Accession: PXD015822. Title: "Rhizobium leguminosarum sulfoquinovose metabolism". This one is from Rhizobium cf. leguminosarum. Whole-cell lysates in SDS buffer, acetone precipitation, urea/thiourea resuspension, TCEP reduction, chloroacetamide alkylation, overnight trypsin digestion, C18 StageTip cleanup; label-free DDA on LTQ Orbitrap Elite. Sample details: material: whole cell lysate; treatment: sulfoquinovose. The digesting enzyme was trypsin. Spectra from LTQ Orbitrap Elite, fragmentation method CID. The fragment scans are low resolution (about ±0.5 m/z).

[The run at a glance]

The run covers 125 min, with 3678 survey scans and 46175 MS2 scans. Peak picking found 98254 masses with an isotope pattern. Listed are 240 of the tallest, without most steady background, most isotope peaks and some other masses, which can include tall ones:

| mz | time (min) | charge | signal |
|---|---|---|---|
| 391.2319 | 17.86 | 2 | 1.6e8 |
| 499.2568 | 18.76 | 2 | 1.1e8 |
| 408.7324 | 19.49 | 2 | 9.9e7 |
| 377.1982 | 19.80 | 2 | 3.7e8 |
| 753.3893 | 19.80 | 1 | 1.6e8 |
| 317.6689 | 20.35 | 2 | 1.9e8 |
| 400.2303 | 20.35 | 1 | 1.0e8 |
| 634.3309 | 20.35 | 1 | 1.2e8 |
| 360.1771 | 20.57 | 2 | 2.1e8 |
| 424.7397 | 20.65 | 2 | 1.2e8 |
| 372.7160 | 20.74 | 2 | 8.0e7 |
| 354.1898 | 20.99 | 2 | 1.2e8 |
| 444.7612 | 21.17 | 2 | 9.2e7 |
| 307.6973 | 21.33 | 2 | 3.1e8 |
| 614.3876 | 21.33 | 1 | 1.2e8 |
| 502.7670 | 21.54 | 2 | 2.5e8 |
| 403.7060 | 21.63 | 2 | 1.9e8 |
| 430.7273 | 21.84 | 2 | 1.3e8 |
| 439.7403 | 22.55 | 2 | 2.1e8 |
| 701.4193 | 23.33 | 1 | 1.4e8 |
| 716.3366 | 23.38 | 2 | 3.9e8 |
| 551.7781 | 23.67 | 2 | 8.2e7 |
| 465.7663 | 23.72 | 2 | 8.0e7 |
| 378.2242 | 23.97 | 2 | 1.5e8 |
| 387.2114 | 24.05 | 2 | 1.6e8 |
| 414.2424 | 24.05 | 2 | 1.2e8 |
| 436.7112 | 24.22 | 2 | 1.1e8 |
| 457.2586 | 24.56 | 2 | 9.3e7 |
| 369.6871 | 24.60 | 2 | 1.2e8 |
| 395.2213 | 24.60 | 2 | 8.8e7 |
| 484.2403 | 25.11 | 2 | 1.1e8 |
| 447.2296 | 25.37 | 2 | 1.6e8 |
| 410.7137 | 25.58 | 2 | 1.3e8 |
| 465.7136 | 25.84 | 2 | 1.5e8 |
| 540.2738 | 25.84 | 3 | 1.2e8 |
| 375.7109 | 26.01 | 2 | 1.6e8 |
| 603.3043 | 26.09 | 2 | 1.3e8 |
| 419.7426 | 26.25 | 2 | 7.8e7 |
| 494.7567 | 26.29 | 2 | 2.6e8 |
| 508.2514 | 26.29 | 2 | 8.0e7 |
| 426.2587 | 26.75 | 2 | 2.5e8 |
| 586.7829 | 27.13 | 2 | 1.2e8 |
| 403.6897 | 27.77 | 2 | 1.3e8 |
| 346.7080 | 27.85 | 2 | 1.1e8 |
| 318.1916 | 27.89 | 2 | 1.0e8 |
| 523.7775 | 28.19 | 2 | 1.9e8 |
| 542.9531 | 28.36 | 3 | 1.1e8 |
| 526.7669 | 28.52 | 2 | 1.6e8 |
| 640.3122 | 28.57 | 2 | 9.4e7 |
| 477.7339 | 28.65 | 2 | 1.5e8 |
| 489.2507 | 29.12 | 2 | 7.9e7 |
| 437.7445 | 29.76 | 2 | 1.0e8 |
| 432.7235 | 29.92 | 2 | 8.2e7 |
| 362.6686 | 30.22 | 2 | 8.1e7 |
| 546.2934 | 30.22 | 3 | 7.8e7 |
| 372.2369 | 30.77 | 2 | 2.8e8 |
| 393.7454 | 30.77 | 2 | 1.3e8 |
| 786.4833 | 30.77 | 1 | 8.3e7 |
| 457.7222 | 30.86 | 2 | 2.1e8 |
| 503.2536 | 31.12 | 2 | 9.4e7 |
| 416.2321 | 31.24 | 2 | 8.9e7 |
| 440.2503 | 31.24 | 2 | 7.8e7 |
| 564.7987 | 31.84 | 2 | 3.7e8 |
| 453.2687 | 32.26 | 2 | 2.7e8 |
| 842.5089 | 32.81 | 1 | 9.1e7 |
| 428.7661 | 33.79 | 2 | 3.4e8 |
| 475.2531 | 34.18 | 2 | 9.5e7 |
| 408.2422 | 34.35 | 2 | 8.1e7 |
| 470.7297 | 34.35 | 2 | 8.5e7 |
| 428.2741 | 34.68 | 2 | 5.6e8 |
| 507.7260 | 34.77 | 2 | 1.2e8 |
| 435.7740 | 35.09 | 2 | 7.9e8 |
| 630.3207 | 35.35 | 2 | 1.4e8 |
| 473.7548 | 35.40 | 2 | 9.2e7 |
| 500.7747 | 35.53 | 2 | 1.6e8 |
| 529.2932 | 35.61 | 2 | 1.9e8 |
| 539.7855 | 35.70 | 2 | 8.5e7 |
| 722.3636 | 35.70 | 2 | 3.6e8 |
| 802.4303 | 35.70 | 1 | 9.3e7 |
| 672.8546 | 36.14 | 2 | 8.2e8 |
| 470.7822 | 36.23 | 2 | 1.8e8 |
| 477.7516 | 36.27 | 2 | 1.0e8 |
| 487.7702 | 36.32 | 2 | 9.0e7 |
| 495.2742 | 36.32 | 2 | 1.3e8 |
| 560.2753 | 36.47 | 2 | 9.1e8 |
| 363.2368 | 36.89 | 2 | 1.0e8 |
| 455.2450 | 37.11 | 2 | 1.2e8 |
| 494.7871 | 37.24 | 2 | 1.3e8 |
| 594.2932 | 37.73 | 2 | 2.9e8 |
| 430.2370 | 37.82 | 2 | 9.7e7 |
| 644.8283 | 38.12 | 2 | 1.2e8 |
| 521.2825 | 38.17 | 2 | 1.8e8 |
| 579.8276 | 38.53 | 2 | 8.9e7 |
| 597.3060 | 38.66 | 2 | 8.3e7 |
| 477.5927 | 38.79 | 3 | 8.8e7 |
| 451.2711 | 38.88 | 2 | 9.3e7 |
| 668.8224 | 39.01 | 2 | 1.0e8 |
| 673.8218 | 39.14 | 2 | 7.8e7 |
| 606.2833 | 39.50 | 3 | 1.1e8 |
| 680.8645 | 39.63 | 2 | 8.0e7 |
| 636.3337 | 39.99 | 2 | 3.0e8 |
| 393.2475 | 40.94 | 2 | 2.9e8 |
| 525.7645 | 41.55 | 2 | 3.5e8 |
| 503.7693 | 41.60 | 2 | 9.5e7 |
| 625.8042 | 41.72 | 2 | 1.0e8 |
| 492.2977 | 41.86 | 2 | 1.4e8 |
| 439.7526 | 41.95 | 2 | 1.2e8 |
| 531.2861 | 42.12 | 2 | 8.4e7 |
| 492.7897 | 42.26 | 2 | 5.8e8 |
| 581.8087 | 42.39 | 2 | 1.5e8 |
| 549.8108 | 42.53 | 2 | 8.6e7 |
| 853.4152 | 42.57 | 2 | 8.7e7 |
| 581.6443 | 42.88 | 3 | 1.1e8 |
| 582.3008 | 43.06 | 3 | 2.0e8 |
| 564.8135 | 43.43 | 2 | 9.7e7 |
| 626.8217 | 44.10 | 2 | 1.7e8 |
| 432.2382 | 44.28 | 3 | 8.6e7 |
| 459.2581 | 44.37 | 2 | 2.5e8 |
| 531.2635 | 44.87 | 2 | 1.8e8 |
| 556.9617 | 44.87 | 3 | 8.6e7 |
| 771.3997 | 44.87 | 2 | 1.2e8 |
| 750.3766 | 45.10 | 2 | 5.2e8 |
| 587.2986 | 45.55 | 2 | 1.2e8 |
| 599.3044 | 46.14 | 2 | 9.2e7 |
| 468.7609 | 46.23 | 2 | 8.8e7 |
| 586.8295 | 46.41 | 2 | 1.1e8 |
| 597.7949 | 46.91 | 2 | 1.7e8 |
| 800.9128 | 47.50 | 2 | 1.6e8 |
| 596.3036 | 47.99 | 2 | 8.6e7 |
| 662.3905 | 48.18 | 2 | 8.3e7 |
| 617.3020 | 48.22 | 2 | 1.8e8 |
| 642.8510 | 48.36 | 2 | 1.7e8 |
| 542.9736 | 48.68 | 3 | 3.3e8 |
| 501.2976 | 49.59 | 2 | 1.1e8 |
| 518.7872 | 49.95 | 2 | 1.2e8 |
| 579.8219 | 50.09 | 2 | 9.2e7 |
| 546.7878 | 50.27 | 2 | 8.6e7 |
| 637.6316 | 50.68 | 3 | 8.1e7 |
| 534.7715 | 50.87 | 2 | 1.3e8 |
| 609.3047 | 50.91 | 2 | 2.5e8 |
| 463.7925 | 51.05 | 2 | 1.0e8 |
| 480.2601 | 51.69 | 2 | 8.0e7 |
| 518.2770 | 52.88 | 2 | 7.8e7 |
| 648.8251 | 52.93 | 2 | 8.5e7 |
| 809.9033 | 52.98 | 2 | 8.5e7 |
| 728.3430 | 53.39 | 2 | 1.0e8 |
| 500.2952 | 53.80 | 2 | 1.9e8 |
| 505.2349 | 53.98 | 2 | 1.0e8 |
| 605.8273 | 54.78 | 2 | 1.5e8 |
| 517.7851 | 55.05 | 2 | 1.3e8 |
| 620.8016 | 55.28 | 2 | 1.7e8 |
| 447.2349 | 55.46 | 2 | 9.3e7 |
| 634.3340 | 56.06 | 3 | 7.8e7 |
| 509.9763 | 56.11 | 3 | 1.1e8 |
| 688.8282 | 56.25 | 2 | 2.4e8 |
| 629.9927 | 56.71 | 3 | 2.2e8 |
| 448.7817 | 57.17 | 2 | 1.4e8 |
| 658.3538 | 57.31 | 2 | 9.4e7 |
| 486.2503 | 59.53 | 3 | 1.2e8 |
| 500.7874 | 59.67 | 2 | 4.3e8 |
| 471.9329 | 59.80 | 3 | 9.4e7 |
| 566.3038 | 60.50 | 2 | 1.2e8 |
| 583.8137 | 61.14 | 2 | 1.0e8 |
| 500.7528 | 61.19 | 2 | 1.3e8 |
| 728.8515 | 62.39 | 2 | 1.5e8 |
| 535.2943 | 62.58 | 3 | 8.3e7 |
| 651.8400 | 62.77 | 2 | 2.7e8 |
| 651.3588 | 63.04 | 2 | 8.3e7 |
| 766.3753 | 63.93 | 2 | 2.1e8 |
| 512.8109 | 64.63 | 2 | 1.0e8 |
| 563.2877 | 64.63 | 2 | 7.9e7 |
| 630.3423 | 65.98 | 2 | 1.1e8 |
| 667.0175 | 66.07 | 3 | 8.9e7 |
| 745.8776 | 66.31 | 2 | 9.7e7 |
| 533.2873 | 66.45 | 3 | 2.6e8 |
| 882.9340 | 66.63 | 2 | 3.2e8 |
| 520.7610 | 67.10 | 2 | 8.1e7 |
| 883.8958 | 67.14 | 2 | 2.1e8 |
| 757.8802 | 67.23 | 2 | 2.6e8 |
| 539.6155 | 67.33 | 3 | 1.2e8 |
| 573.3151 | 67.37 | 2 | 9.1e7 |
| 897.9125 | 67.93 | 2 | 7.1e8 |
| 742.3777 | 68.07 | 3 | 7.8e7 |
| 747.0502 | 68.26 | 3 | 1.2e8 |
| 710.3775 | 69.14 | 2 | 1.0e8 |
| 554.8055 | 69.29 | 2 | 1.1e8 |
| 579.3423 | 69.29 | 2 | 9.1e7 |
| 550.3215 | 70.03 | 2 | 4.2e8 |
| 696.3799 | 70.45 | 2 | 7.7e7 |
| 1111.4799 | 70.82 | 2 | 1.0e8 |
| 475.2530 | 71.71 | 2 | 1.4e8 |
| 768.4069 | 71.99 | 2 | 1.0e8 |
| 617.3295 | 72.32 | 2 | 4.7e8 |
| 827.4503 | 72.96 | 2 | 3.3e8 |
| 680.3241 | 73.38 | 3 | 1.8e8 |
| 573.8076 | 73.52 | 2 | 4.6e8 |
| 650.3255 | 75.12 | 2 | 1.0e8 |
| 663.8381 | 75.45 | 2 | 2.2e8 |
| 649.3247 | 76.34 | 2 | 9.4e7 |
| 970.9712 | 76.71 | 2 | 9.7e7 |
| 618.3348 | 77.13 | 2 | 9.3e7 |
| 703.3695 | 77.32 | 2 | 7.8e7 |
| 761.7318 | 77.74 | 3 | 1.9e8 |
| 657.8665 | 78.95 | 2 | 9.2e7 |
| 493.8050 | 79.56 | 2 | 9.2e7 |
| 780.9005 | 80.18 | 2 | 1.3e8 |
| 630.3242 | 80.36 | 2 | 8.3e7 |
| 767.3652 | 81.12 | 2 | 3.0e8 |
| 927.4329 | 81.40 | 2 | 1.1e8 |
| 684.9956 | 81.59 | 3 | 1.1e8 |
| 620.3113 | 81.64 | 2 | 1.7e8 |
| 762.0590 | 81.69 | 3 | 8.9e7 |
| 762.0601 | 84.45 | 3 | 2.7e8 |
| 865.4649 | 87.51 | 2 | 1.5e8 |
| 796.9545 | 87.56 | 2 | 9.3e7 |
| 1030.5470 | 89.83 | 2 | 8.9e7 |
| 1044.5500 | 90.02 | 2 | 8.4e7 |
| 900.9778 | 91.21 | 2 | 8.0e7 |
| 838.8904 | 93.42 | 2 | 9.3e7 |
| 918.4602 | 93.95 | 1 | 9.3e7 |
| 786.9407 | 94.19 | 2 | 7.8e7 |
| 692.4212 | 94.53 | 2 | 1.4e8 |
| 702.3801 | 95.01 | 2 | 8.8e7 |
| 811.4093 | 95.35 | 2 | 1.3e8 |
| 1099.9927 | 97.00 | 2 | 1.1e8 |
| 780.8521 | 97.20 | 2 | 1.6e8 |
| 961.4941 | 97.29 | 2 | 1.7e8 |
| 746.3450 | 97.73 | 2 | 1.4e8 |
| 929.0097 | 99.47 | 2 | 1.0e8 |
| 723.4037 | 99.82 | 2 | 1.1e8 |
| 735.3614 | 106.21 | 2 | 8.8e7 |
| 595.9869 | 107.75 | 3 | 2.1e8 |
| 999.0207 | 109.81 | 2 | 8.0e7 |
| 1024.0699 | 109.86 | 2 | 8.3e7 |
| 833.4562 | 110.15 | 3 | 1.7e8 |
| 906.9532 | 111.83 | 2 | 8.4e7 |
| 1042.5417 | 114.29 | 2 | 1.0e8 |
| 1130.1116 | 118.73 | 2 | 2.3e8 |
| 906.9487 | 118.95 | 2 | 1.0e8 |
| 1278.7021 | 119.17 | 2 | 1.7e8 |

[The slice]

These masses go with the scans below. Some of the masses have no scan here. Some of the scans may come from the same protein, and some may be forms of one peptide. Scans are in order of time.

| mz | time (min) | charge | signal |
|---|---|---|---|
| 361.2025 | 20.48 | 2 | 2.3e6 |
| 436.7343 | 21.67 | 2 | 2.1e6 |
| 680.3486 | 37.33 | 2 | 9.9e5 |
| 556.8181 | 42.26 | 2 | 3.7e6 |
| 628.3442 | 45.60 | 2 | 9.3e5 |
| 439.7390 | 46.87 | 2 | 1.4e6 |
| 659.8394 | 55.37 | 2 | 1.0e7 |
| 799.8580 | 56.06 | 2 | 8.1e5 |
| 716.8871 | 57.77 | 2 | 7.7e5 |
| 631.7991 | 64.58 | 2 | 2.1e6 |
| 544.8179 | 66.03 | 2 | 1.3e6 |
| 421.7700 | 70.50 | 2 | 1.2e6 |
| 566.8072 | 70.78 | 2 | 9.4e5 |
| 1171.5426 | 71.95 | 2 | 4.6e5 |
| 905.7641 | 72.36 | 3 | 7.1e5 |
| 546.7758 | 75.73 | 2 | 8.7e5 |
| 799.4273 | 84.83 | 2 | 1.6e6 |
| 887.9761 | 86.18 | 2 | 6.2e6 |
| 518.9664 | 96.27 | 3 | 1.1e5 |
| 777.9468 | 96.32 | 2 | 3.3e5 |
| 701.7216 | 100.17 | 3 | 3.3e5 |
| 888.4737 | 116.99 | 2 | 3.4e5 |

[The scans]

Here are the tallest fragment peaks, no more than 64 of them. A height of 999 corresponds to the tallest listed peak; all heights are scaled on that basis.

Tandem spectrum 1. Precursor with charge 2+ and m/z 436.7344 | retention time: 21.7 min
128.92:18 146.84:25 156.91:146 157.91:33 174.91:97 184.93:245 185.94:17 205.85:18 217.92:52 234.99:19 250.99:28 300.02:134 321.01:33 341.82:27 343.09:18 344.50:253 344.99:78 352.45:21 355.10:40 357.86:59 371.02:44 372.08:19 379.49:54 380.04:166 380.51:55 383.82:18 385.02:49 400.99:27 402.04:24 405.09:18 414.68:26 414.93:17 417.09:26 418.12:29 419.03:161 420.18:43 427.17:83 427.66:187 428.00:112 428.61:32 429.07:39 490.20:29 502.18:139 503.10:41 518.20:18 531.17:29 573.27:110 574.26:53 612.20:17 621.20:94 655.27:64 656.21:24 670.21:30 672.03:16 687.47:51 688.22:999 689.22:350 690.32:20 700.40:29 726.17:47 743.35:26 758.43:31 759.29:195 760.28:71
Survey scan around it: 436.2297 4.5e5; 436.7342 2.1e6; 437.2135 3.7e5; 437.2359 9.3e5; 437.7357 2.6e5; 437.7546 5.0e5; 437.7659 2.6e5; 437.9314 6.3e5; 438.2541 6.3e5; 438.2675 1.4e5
Ions assigned: y3 +HAK = 355.10, y4 +F = 502.18, y5 +A = 573.27, y6 +D = 688.22, y6++ = 344.50, y7 +A = 759.29, y7++ = 380.04, b2 +LA = 184.93, b3 +D = 300.02, b4 +A = 371.02, b5 +F = 518.20, b6 +H = 655.27, b7 +A = 726.17, y6-H2O = 670.21, a2 = 156.91, a5 = 490.20, p-H2O++ = 427.66, y4 isotope = 503.10, y5 isotope = 574.26, b6 isotope = 656.21, y6 isotope = 689.22, y7 isotope = 760.28
Suggested sequence: LADAFHAK
Confidence: very strong, 99%
Also possible: none

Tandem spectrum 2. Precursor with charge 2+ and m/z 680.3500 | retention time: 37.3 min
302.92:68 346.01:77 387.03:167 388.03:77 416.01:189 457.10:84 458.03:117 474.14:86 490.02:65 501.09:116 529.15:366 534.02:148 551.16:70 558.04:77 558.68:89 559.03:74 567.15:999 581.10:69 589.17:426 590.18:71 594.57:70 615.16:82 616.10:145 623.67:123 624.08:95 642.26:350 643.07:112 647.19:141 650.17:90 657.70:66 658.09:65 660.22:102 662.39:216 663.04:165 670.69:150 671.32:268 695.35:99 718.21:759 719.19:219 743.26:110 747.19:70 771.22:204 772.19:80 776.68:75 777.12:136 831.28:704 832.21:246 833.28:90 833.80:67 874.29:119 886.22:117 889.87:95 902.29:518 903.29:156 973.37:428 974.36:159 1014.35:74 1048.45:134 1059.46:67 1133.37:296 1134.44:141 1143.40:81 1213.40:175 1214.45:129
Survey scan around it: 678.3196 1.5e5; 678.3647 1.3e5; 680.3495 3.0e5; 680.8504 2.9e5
Ions assigned: y3 +QAK = 346.01, y4 +Q = 474.14, y5 +D = 589.17, y6 +E = 718.21, y7 +L = 831.28, y7++ = 416.01, y8 +A = 902.29, y9 +A = 973.37, y10 +C(cam) = 1133.37, y10++ = 567.15, y11++ +L = 623.67, b3 +ILC(cam) = 387.03, b4 +A = 458.03, b5 +A = 529.15, b6 +L = 642.26, b7 +E = 771.22, b8 +D = 886.22, b9 +Q = 1014.35, b11 +QA = 1213.40, y4-NH3 = 457.10, a5 = 501.09, a7 = 743.26, p-H2O++ = 671.32, y5 isotope = 590.18, b6 isotope = 643.07, y6 isotope = 719.19, b7 isotope = 772.19, y7 isotope = 832.21, y8 isotope = 903.29, y9 isotope = 974.36, y10 isotope = 1134.44, b11 isotope = 1214.45
Suggested sequence: ILC(cam)AALEDQQAK
Confidence: very strong, 99%
Also possible: none

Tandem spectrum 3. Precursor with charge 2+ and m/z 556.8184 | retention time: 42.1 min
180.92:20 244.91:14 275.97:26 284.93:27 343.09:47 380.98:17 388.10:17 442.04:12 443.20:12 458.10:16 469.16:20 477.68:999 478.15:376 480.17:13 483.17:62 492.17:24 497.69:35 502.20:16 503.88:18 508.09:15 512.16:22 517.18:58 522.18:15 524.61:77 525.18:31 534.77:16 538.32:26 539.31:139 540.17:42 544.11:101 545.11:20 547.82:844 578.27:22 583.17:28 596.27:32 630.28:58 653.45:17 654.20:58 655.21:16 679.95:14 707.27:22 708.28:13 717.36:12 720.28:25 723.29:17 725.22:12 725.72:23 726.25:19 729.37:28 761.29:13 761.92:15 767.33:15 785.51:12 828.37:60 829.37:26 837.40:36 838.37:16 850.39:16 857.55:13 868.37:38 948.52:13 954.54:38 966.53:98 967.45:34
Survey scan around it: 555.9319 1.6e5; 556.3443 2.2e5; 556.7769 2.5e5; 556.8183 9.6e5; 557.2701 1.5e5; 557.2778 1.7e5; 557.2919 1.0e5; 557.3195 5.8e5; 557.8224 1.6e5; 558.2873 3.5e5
Ions assigned: y4 = 517.18, y5 +L = 630.28, y6 +V = 729.37, y8 +PQ = 954.54, y8++ = 477.68, b5 = 483.17, b6 +L = 596.27, b9 +EQI = 966.53, b6-H2O = 578.27, b7-H2O = 707.27, p-H2O++ = 547.82, b9 isotope = 967.45
Suggested sequence: GTPQVLEQIK
Confidence: very strong, 99%
Also possible: none

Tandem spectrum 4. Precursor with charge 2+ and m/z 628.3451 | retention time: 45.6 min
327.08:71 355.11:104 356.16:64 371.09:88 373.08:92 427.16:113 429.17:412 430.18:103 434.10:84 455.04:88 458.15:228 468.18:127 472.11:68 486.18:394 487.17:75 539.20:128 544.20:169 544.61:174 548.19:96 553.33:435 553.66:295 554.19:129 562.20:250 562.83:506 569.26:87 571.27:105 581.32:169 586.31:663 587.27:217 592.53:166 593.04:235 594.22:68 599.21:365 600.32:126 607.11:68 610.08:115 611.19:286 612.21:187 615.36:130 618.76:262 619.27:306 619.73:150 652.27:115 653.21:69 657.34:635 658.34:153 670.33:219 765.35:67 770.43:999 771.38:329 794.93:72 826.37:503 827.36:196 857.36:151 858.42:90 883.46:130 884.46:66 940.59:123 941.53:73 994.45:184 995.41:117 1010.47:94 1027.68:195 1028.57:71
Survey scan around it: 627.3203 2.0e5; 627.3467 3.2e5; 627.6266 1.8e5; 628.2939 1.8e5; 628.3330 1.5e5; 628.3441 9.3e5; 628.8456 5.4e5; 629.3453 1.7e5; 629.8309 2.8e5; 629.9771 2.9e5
Ions assigned: y6 = 586.31, y7 +A = 657.34, y8 +I = 770.43, y9 +I = 883.46, y10 +G = 940.59, y11 +S = 1027.68, y12++ +P = 562.83, b4 = 373.08, b5 +I = 486.18, b6 +I = 599.21, b7 +A = 670.33, b11 = 1010.47, y6-NH3 = 569.26, b4-H2O = 355.11, b5-H2O = 468.18, b6-H2O = 581.32, b7-H2O = 652.27, a5 = 458.15, a6 = 571.27, p-H2O++ = 619.27, b5 isotope = 487.17, y6 isotope = 587.27, b6 isotope = 600.32, y7 isotope = 658.34, y8 isotope = 771.38, y9 isotope = 884.46, y10 isotope = 941.53, y11 isotope = 1028.57
Suggested sequence: MPSGIIAPAATAR
Confidence: very strong, 99%
Also possible: none

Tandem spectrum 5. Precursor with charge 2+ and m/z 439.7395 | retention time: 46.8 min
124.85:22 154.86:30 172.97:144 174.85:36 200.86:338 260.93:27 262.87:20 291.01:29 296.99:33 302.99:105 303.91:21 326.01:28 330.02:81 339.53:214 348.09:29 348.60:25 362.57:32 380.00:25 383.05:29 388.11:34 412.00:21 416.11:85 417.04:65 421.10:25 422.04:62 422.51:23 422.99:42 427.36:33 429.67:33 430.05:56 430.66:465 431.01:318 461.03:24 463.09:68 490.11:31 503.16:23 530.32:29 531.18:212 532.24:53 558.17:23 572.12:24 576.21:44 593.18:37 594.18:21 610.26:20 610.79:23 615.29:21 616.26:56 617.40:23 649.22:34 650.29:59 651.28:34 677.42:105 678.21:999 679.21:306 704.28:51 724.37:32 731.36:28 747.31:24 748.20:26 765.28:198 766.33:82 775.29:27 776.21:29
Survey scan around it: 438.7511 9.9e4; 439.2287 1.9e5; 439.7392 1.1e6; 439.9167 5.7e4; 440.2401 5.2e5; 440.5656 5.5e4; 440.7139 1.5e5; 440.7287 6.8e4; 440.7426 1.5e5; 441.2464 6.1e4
Ions assigned: y2 +QR = 302.99, y3 +I = 416.11, y4 +D = 531.18, y5 +F = 678.21, y5++ = 339.53, y6 +S = 765.28, b2 +LS = 200.86, b3 +F = 348.09, b4 +D = 463.09, b5 +I = 576.21, b6 +Q = 704.28, y6-H2O = 747.31, y6-NH3 = 748.20, b3-H2O = 330.02, b5-H2O = 558.17, a2 = 172.97, p-H2O++ = 430.66, y4 isotope = 532.24, y5 isotope = 679.21, y6 isotope = 766.33
Suggested sequence: LSFDIQR
Confidence: very strong, 99%
Also possible: none

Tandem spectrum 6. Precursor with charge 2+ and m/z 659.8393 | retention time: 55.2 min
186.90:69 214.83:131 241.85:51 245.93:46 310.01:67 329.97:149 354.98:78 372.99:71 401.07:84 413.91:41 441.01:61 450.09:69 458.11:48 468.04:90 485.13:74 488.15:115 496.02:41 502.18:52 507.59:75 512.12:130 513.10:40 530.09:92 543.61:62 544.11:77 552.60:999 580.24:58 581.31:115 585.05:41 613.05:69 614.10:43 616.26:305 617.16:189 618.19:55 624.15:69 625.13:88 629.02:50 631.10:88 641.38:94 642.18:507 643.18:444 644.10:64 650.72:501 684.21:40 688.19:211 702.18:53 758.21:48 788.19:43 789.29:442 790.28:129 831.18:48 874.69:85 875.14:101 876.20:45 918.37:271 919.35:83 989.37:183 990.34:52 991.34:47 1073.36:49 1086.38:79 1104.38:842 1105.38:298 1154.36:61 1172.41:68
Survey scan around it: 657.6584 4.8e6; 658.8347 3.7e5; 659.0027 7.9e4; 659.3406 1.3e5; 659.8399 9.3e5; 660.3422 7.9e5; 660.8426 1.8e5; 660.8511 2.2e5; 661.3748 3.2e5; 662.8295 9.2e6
Ions assigned: y2 +VK = 245.93, y4 +EI = 488.15, y5 +E = 617.16, y6 +A = 688.19, y7 +T = 789.29, y8 +E = 918.37, y9 +A = 989.37, y10 +D = 1104.38, y10++ = 552.60, b2 +TL = 214.83, b3 +D = 329.97, b4 +A = 401.07, b5 +E = 530.09, b6 +T = 631.10, b7 +A = 702.18, b8 +E = 831.18, b10 +EI = 1073.36, b11 +V = 1172.41, y10-H2O = 1086.38, b5-H2O = 512.12, b6-H2O = 613.05, b7-H2O = 684.21, b11-H2O = 1154.36, a2 = 186.90, a4 = 372.99, a5 = 502.18, p-H2O++ = 650.72, y5 isotope = 618.19, y7 isotope = 790.28, y8 isotope = 919.35, y9 isotope = 990.34, y10 isotope = 1105.38
Suggested sequence: TLDAETAEEIVK
Confidence: very strong, 99%
Also possible: none

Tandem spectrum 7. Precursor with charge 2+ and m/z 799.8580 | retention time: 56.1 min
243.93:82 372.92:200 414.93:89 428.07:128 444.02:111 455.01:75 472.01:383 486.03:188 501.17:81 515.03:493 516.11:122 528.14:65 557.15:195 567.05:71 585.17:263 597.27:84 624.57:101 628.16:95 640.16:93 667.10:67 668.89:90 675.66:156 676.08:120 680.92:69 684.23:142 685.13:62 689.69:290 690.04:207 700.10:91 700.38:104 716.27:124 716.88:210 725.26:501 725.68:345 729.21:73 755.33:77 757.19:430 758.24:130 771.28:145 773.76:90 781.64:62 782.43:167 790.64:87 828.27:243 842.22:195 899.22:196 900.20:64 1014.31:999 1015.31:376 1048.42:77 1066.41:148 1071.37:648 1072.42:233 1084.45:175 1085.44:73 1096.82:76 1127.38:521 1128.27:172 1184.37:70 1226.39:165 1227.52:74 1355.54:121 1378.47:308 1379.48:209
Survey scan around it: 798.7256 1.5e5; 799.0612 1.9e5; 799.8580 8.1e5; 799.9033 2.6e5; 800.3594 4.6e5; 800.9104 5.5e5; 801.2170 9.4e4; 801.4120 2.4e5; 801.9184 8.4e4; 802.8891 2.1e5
Ions assigned: y7 = 757.19, y8 +A = 828.27, y9 +A = 899.22, y10 +D = 1014.31, y11 +I = 1127.38, y12 +V = 1226.39, y13 +E = 1355.54, b2 +DQ = 243.93, b3 +E = 372.92, b4 +V = 472.01, b5 +I = 585.17, b6 +D = 700.10, b7 +A = 771.28, b8 +A = 842.22, b12++ = 640.16, b13 +V = 1378.47, b13++ = 689.69, b14++ +A = 725.26, b4-NH3 = 455.01, b5-H2O = 567.05, a4 = 444.02, a5 = 557.15, p-H2O++ = 790.64, y7 isotope = 758.24, y9 isotope = 900.20, y10 isotope = 1015.31, y11 isotope = 1128.27, y12 isotope = 1227.52, b13 isotope = 1379.48
Suggested sequence: DQEVIDAANEHGVAM
Confidence: very strong, 99%
Also possible: none

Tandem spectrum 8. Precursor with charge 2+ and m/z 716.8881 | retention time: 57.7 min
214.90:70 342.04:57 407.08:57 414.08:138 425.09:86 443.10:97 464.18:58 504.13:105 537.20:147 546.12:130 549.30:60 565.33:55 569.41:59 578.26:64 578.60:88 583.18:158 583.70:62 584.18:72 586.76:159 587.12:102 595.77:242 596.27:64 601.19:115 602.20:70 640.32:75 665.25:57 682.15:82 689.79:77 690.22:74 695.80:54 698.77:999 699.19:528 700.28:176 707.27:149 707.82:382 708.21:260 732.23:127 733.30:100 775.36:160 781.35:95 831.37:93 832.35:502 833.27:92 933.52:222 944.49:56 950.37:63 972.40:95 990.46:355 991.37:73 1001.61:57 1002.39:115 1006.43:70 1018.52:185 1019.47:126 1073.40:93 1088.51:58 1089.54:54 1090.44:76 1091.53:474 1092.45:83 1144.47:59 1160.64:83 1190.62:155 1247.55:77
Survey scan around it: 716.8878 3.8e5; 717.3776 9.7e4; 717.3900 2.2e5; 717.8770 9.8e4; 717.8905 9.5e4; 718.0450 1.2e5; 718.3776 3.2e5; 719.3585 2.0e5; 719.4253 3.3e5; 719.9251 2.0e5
Ions assigned: y5 = 549.30, y7 +PE = 775.36, y8 +G = 832.35, y9 +T = 933.52, y10 +G = 990.46, y11 +T = 1091.53, y12 +V = 1190.62, y12++ = 595.77, b3 +EIV = 342.04, b4 +T = 443.10, b6 +GT = 601.19, b11 = 1144.47, y10-H2O = 972.40, y11-H2O++ = 537.20, y12-H2O++ = 586.76, b4-H2O = 425.09, b6-H2O = 583.18, b7-H2O = 640.32, p-H2O++ = 707.82, y8 isotope = 833.27, y10 isotope = 991.37, y11 isotope = 1092.45
Suggested sequence: EIVTGTGPEFIAAK
Confidence: very strong, 99%
Also possible: none

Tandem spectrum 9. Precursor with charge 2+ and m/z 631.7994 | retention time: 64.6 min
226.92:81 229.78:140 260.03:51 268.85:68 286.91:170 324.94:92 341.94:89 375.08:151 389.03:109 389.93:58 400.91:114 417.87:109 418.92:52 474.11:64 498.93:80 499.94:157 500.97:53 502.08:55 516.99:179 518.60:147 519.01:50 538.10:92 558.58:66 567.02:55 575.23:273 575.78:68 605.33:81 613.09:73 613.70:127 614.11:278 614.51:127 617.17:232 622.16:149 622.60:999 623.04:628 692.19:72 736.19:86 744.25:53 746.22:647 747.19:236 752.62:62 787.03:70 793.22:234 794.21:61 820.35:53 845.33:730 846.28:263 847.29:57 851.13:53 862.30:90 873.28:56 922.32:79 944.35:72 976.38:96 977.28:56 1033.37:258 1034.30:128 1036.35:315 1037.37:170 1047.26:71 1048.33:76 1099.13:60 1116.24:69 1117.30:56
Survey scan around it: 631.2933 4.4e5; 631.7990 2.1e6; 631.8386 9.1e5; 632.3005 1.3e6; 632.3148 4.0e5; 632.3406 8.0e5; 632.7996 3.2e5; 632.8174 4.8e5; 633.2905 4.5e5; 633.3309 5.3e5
Ions assigned: y2 +LK = 260.03, y3 +E = 389.03, y4 +L = 502.08, y5 +D = 617.17, y6 +E = 746.22, y7 +V = 845.33, y8 +M = 976.38, y9 +G = 1033.37, b2 +DN = 229.78, b3 +G = 286.91, b4 +M = 417.87, b5 +V = 516.99, b10 = 1116.24, b3-H2O = 268.85, b4-NH3 = 400.91, b5-NH3 = 499.94, p-H2O++ = 622.60, b5-NH3 isotope = 500.97, y6 isotope = 747.19, y7 isotope = 846.28, y8 isotope = 977.28, y9 isotope = 1034.30, b10 isotope = 1117.30
Suggested sequence: DNGMVEDLELK
Confidence: very strong, 99%
Also possible: none

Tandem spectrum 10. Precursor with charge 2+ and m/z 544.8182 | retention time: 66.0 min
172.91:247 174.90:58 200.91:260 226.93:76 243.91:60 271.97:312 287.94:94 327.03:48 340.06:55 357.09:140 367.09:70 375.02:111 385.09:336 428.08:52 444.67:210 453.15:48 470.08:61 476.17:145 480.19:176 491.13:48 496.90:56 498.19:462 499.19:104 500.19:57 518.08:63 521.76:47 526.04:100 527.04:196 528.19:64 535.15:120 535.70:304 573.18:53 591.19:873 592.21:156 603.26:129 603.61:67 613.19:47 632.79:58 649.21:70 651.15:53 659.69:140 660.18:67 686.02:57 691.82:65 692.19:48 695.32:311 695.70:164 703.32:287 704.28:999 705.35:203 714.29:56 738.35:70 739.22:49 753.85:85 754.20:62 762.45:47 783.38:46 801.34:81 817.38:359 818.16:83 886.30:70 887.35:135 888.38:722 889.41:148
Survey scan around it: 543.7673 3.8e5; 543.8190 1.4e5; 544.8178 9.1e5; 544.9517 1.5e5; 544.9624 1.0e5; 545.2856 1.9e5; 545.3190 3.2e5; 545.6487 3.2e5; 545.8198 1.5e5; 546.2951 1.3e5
Ions assigned: y1 +R = 174.90, y2 +L = 287.94, y3 +S = 375.02, y4 +T = 476.17, y5 +D = 591.19, y6 +I = 704.28, y7 +L = 817.38, y8 +A = 888.38, y8++ = 444.67, b2 +SL = 200.91, b3 +A = 271.97, b4 +L = 385.09, b5 +I = 498.19, b6 +D = 613.19, b7 +T = 714.29, b8 +S = 801.34, y5-H2O = 573.18, b4-H2O = 367.09, b5-H2O = 480.19, b8-H2O = 783.38, a2 = 172.91, a4 or y3-H2O = 357.09, p-H2O++ = 535.70, b5 isotope = 499.19, y5 isotope = 592.21, y6 isotope = 705.35, y8 isotope = 889.41
Suggested sequence: SLALIDTSLR
Confidence: very strong, 99%
Also possible: none

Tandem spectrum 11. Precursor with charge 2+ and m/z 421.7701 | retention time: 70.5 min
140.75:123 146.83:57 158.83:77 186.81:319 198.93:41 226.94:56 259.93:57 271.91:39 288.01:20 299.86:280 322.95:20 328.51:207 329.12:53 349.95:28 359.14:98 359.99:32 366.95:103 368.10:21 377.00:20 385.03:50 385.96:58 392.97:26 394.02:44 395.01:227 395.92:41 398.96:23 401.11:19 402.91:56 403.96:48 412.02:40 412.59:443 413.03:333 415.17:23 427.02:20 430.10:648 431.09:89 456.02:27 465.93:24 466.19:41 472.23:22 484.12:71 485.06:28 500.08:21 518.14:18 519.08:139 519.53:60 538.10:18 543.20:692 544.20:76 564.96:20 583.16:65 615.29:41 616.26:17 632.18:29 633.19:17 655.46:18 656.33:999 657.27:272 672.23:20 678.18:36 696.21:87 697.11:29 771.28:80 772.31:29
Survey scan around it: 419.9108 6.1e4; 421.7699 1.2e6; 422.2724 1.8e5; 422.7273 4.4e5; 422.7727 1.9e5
Ions assigned: y1 +K = 146.83, y2 +L = 259.93, y3 +V = 359.14, y4 +A = 430.10, y5 +L = 543.20, y6 +L = 656.33, y6++ = 328.51, y7 +D = 771.28, b2 +AD = 186.81, b3 +L = 299.86, b5 +LA = 484.12, b6 +V = 583.16, b7 +L = 696.21, b4-H2O = 395.01, b7-H2O = 678.18, a2 = 158.83, a4 = 385.03, p-H2O++ = 412.59, y3 isotope = 359.99, b4-H2O isotope = 395.92, y4 isotope = 431.09, b5 isotope = 485.06, y5 isotope = 544.20, y6 isotope = 657.27, b7 isotope = 697.11, y7 isotope = 772.31
Suggested sequence: ADLLAVLK
Confidence: very strong, 99%
Also possible: none

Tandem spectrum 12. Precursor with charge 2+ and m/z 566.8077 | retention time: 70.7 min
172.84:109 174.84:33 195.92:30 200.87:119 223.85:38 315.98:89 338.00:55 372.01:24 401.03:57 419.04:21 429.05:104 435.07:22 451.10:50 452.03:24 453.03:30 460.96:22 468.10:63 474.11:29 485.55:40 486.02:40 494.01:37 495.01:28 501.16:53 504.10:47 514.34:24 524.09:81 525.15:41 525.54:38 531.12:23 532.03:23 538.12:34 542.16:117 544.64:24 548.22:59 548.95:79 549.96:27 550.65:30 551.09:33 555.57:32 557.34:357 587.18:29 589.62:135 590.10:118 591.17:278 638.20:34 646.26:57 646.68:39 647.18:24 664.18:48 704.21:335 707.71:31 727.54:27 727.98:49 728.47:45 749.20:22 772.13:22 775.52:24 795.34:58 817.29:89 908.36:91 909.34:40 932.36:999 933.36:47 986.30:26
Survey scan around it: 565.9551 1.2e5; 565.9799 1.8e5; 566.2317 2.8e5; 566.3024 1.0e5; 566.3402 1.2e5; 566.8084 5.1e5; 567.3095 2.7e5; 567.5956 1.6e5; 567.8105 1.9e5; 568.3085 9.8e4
Ions assigned: y4 = 504.10, y5 +S = 591.17, y6 +L = 704.21, y7 +I = 817.29, y8 +D = 932.36, b2 +TV = 200.87, b3 +D = 315.98, b4 +I = 429.05, b5 +L = 542.16, b9 = 986.30, b5-H2O = 524.09, a2 = 172.84, a4 = 401.03, p-H2O++ = 557.34, y8 isotope = 933.36
Suggested sequence: TVDILSEIDK
Confidence: very strong, 99%
Also possible: none

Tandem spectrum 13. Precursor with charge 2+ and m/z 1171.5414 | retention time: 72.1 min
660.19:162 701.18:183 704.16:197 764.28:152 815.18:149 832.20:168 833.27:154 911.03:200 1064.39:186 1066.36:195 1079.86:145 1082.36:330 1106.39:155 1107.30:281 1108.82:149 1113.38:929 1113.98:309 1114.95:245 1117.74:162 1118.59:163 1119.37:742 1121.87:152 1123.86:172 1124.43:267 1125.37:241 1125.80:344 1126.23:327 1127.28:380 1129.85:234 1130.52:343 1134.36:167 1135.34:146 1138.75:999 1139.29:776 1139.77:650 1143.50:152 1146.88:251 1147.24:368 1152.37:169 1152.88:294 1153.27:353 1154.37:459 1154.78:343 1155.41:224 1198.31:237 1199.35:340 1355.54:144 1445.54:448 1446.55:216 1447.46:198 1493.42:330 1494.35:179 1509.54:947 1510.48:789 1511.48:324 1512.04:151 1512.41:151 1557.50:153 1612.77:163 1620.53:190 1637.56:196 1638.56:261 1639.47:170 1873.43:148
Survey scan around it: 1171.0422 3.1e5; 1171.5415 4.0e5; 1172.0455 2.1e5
Ions assigned: none made
Suggested sequence: unknown

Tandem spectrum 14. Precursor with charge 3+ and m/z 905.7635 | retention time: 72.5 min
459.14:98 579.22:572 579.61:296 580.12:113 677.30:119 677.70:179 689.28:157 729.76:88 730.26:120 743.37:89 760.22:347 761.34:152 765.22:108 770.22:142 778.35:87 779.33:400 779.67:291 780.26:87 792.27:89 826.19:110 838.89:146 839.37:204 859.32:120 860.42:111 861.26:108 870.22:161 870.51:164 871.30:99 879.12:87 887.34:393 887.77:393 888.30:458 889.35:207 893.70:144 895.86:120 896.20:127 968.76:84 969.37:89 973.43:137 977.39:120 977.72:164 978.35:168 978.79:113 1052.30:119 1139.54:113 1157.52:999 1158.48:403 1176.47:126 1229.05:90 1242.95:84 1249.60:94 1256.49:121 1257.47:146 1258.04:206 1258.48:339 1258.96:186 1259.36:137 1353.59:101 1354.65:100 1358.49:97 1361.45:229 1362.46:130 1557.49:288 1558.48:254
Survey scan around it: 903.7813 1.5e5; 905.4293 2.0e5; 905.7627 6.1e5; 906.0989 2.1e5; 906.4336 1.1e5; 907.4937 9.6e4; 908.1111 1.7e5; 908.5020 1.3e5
Ions assigned: none made
Suggested sequence: unidentified

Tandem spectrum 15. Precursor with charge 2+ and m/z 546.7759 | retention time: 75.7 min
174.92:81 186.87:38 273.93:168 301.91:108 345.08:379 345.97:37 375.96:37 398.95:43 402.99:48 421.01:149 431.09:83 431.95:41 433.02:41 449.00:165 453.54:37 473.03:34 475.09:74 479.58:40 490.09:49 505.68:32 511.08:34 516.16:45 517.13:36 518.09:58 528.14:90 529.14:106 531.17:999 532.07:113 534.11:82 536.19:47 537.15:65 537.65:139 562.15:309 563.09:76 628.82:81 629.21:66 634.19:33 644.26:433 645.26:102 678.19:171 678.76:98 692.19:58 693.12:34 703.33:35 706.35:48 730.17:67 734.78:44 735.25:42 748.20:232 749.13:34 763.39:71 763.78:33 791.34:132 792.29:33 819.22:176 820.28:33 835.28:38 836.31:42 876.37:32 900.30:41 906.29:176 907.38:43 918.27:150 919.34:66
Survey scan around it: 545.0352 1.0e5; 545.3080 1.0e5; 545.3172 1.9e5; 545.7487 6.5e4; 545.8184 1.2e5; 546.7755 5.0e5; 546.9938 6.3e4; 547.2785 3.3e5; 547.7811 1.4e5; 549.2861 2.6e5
Ions assigned: y1 +R = 174.92, y3 +AV = 345.08, y4 +W = 531.17, y5 +L = 644.26, y6 +F = 791.34, y7 +D = 906.29, y8++ +D = 511.08, b2 +AD = 186.87, b3 +D = 301.91, b4 +F = 449.00, b5 +L = 562.15, b6 +W = 748.20, b7 +A = 819.22, b8 +V = 918.27, b4-H2O = 431.09, b6-H2O = 730.17, b8-H2O = 900.30, a3 = 273.93, a4 = 421.01, a5 = 534.11, p-H2O++ = 537.65, y4 isotope = 532.07, b5 isotope = 563.09, y5 isotope = 645.26, b6 isotope = 749.13, y6 isotope = 792.29, b7 isotope = 820.28, y7 isotope = 907.38, b8 isotope = 919.34
Suggested sequence: ADDFLWAVR
Confidence: very strong, 99%
Also possible: none

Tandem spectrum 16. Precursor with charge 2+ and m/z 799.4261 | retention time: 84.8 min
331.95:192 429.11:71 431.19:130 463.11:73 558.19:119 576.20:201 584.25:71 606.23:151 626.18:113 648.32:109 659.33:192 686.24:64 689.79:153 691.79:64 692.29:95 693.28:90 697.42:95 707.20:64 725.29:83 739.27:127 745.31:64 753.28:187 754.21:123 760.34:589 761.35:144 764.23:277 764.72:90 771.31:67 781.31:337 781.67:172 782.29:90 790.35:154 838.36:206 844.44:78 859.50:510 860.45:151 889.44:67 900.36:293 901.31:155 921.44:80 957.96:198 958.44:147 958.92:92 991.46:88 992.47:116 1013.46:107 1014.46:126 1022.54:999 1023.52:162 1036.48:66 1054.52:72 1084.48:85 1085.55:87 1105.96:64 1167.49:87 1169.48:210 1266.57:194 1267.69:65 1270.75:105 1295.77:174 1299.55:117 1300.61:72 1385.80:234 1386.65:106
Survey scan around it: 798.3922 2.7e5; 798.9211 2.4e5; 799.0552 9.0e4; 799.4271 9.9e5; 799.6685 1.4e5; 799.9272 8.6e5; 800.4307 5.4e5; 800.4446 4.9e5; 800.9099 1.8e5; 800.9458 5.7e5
Ions assigned: y4 = 431.19, y6 +DL = 659.33, y7 +T = 760.34, y8 +V = 859.50, y9 +Y = 1022.54, y10 +F = 1169.48, b4 = 429.11, b5 +F = 576.20, b6 +Y = 739.27, b7 +V = 838.36, b9 +TD = 1054.52, b10 +L = 1167.49, b11 +V = 1266.57, b5-H2O = 558.19, b8-H2O = 921.44, b9-H2O = 1036.48, p-H2O++ = 790.35, y7 isotope = 761.35, y8 isotope = 860.45, y9 isotope = 1023.52, b11 isotope = 1267.69
Suggested sequence: VIDTFYVTDLVGQK
Confidence: very strong, 99%
Also possible: none

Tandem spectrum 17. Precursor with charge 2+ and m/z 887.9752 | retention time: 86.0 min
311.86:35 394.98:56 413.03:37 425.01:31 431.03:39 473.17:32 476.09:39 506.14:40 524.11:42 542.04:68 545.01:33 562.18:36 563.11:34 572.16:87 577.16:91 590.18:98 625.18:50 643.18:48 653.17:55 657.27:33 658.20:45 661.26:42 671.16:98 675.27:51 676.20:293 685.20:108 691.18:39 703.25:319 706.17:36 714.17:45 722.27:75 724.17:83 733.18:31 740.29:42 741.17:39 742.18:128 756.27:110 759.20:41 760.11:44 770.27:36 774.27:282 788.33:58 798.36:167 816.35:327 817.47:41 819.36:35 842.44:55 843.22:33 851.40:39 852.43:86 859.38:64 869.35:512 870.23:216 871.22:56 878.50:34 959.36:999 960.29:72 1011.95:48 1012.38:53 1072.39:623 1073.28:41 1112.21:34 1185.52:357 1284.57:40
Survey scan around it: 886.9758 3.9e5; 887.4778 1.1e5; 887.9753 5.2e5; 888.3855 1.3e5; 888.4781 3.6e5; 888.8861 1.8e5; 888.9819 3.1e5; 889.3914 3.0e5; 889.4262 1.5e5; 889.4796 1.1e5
Ions assigned: y4 = 476.09, y5 +T = 577.16, y6 +V = 676.20, y9 +APD = 959.36, y10 +I = 1072.39, y11 +I = 1185.52, y12 +V = 1284.57, b5 = 590.18, b6 +I = 703.25, b7 +I = 816.35, y6-H2O = 658.20, y7-NH3 = 774.27, b4-H2O = 473.17, b5-H2O = 572.16, b6-H2O = 685.20, b7-H2O = 798.36, b8-H2O = 869.35, a5 = 562.18, a6 = 675.27, a7 = 788.33, a8 = 859.38, b7 isotope = 817.47, b8-H2O isotope = 870.23, y9 isotope = 960.29, y10 isotope = 1073.28
Suggested sequence: LFTEVIIAPDVTEEAK
Confidence: strong, 90%
Also possible: none

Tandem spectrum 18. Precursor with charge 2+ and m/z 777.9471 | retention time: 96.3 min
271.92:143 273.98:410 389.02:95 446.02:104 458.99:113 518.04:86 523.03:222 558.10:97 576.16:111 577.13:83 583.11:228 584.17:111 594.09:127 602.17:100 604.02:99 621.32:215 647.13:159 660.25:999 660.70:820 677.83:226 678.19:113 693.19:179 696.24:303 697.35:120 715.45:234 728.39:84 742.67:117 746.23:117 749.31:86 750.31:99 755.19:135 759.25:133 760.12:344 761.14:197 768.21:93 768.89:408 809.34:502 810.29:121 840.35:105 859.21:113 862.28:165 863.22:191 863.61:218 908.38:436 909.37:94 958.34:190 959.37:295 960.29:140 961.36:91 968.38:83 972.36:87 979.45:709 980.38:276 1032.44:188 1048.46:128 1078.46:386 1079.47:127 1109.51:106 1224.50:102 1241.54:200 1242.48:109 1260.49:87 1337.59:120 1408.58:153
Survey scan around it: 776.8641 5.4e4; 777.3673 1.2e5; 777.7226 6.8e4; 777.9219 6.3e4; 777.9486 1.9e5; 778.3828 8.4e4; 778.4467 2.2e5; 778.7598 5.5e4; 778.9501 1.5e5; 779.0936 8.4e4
Ions assigned: y4 = 446.02, y5 +H = 583.11, y6 +L = 696.24, y7 +L = 809.34, y8 +V = 908.38, y9 +A = 979.45, y10 +V = 1078.46, y11 +Y = 1241.54, y11++ = 621.32, y12++ +L = 677.83, b5 = 576.16, b6 +A = 647.13, b7 +V = 746.23, b8 +L = 859.21, b9 +L = 972.36, b10 +H = 1109.51, b11 +D = 1224.50, b12 +I = 1337.59, b13 +A = 1408.58, b4-H2O = 458.99, b5-H2O = 558.10, p-H2O++ = 768.89, y5 isotope = 584.17, y6 isotope = 697.35, y7 isotope = 810.29, y8 isotope = 909.37, y9 isotope = 980.38, y10 isotope = 1079.47, y11 isotope = 1242.48
Suggested sequence: EALYVAVLLHDIAK
Confidence: very strong, 99%
Also possible: none

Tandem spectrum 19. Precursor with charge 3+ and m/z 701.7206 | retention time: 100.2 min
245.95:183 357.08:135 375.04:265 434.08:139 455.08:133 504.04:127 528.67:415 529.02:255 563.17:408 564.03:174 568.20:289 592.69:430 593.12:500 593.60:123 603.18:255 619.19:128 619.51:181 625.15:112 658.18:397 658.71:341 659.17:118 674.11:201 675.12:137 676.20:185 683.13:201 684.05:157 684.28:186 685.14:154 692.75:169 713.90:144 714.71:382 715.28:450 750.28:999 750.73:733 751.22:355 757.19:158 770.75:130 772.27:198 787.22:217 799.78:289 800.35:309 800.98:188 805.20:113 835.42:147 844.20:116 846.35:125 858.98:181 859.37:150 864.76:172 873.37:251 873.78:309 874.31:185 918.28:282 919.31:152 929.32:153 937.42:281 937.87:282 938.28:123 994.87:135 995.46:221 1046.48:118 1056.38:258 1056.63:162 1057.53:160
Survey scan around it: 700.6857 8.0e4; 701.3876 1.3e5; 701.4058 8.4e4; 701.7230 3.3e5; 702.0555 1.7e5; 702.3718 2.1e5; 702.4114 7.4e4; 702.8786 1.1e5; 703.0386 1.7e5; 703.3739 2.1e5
Ions assigned: y3 +VC(cam)R = 434.08, y4 +E = 563.17, y5 +I = 676.20, y7 +GL = 846.35, y9 +PL = 1056.38, y9++ = 528.67, y10++ +K = 593.12, y11++ +M = 658.18, y12++ +I = 715.28, y13++ +A = 750.28, y14++ +V = 800.35, y15++ +F = 873.78, y16++ +Q = 937.87, y17++ +D = 994.87, b3 +IDQ = 357.08, b4 +F = 504.04, b5 +V = 603.18, b6 +A = 674.11, b7 +I = 787.22, b8 +M = 918.28, b9 +K = 1046.48, b13++ = 713.90, b14++ +I = 770.75, y6-NH3 = 772.27, y4 isotope = 564.03, b8 isotope = 919.31
Suggested sequence: IDQFVAIMKPLGLIEVC(cam)R picked at isotope +1
Confidence: very strong, 99%
Also possible: none

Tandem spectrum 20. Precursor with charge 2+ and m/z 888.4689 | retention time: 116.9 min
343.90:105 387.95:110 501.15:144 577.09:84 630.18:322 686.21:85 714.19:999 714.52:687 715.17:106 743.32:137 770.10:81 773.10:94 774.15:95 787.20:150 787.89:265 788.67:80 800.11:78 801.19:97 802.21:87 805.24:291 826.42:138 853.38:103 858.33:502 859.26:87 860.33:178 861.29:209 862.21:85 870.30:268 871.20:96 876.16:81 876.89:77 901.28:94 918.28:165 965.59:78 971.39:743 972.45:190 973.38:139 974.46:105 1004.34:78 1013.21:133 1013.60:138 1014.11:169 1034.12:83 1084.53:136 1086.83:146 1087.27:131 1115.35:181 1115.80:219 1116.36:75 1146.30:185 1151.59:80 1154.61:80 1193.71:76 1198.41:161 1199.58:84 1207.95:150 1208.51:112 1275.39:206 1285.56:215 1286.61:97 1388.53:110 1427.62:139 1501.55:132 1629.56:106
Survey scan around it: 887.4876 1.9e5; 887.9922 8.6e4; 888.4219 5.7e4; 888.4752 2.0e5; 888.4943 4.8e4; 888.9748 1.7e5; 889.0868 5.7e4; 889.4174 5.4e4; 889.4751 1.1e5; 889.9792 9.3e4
Ions assigned: y3 +LQK = 387.95, y4 +L = 501.15, y5 +E = 630.18, y6 +I = 743.32, y7 +D = 858.33, y8 +L = 971.39, y9 +I = 1084.53, y10 +N = 1198.41, y11 +S = 1285.56, b3 +DLD = 343.90, b7 = 805.24, b8 +L = 918.28, b10 +DI = 1146.30, b11 +E = 1275.39, b12 +L = 1388.53, b13 +L = 1501.55, b14 +Q = 1629.56, b7-H2O = 787.20, b8-NH3 = 901.28, y7 isotope = 859.26, y8 isotope = 972.45, y10 isotope = 1199.58, y11 isotope = 1286.61
Suggested sequence: DLDFSNILDIELLQK
Confidence: strong, 90%
Also possible: none

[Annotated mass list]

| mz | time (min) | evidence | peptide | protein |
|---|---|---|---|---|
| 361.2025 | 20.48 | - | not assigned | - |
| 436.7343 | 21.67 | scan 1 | LADAFHAK | Acetolactate synthase small subunit (A0A4Q1TXZ0) |
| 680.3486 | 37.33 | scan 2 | ILC(cam)AALEDQQAK | glnD |
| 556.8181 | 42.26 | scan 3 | GTPQVLEQIK | Acetolactate synthase small subunit (A0A4Q1TXZ0) |
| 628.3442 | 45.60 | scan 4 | MPSGIIAPAATAR | glnD |
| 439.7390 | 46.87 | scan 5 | LSFDIQR | glnD |
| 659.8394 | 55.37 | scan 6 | TLDAETAEEIVK | purH |
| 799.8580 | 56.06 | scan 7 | DQEVIDAANEHGVAM | purH |
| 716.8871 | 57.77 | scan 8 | EIVTGTGPEFIAAK | glnD |
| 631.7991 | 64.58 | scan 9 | DNGMVEDLELK | purH |
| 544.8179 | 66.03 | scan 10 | SLALIDTSLR | a variant or close relative of glnD |
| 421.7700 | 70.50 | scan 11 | ADLLAVLK | glnD |
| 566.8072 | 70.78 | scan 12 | TVDILSEIDK | glnD |
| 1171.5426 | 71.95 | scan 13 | not assigned | - |
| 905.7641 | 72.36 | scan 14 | not assigned | - |
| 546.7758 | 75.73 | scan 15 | ADDFLWAVR | glnD |
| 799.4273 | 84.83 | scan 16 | VIDTFYVTDLVGQK | glnD |
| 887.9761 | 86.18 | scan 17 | LFTEVIIAPDVTEEAK | purH |
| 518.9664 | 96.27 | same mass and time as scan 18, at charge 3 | EALYVAVLLHDIAK | glnD |
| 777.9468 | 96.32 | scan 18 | EALYVAVLLHDIAK | glnD |
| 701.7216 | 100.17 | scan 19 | IDQFVAIMKPLGLIEVC(cam)R picked at isotope +1 | Acetolactate synthase small subunit (A0A4Q1TXZ0) |
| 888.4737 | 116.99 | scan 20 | DLDFSNILDIELLQK | a variant or close relative of glnD |

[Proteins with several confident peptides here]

- Scans 1, 3 and 19: 3 peptides of Acetolactate synthase small subunit (B5P46_18330, A0A4Q1TXZ0, Rhizobium leguminosarum). These scans cover residues 74-83, 133-140 and 160-177 of its 190 residues.
- Scans 2, 4, 5, 8, 10, 11, 12, 15, 16, 18 and 20: 11 peptides of Bifunctional uridylyltransferase/uridylyl-removing enzyme (glnD, Q9RAE4, Rhizobium leguminosarum) or of its close relatives.
- Scans 6, 7, 9 and 17: 4 peptides of Bifunctional purine biosynthesis protein PurH (purH, A0A7Y2R1R5, Rhizobium laguerreae). These scans cover residues 327-354, 394-404 and 514-528 of its 538 residues.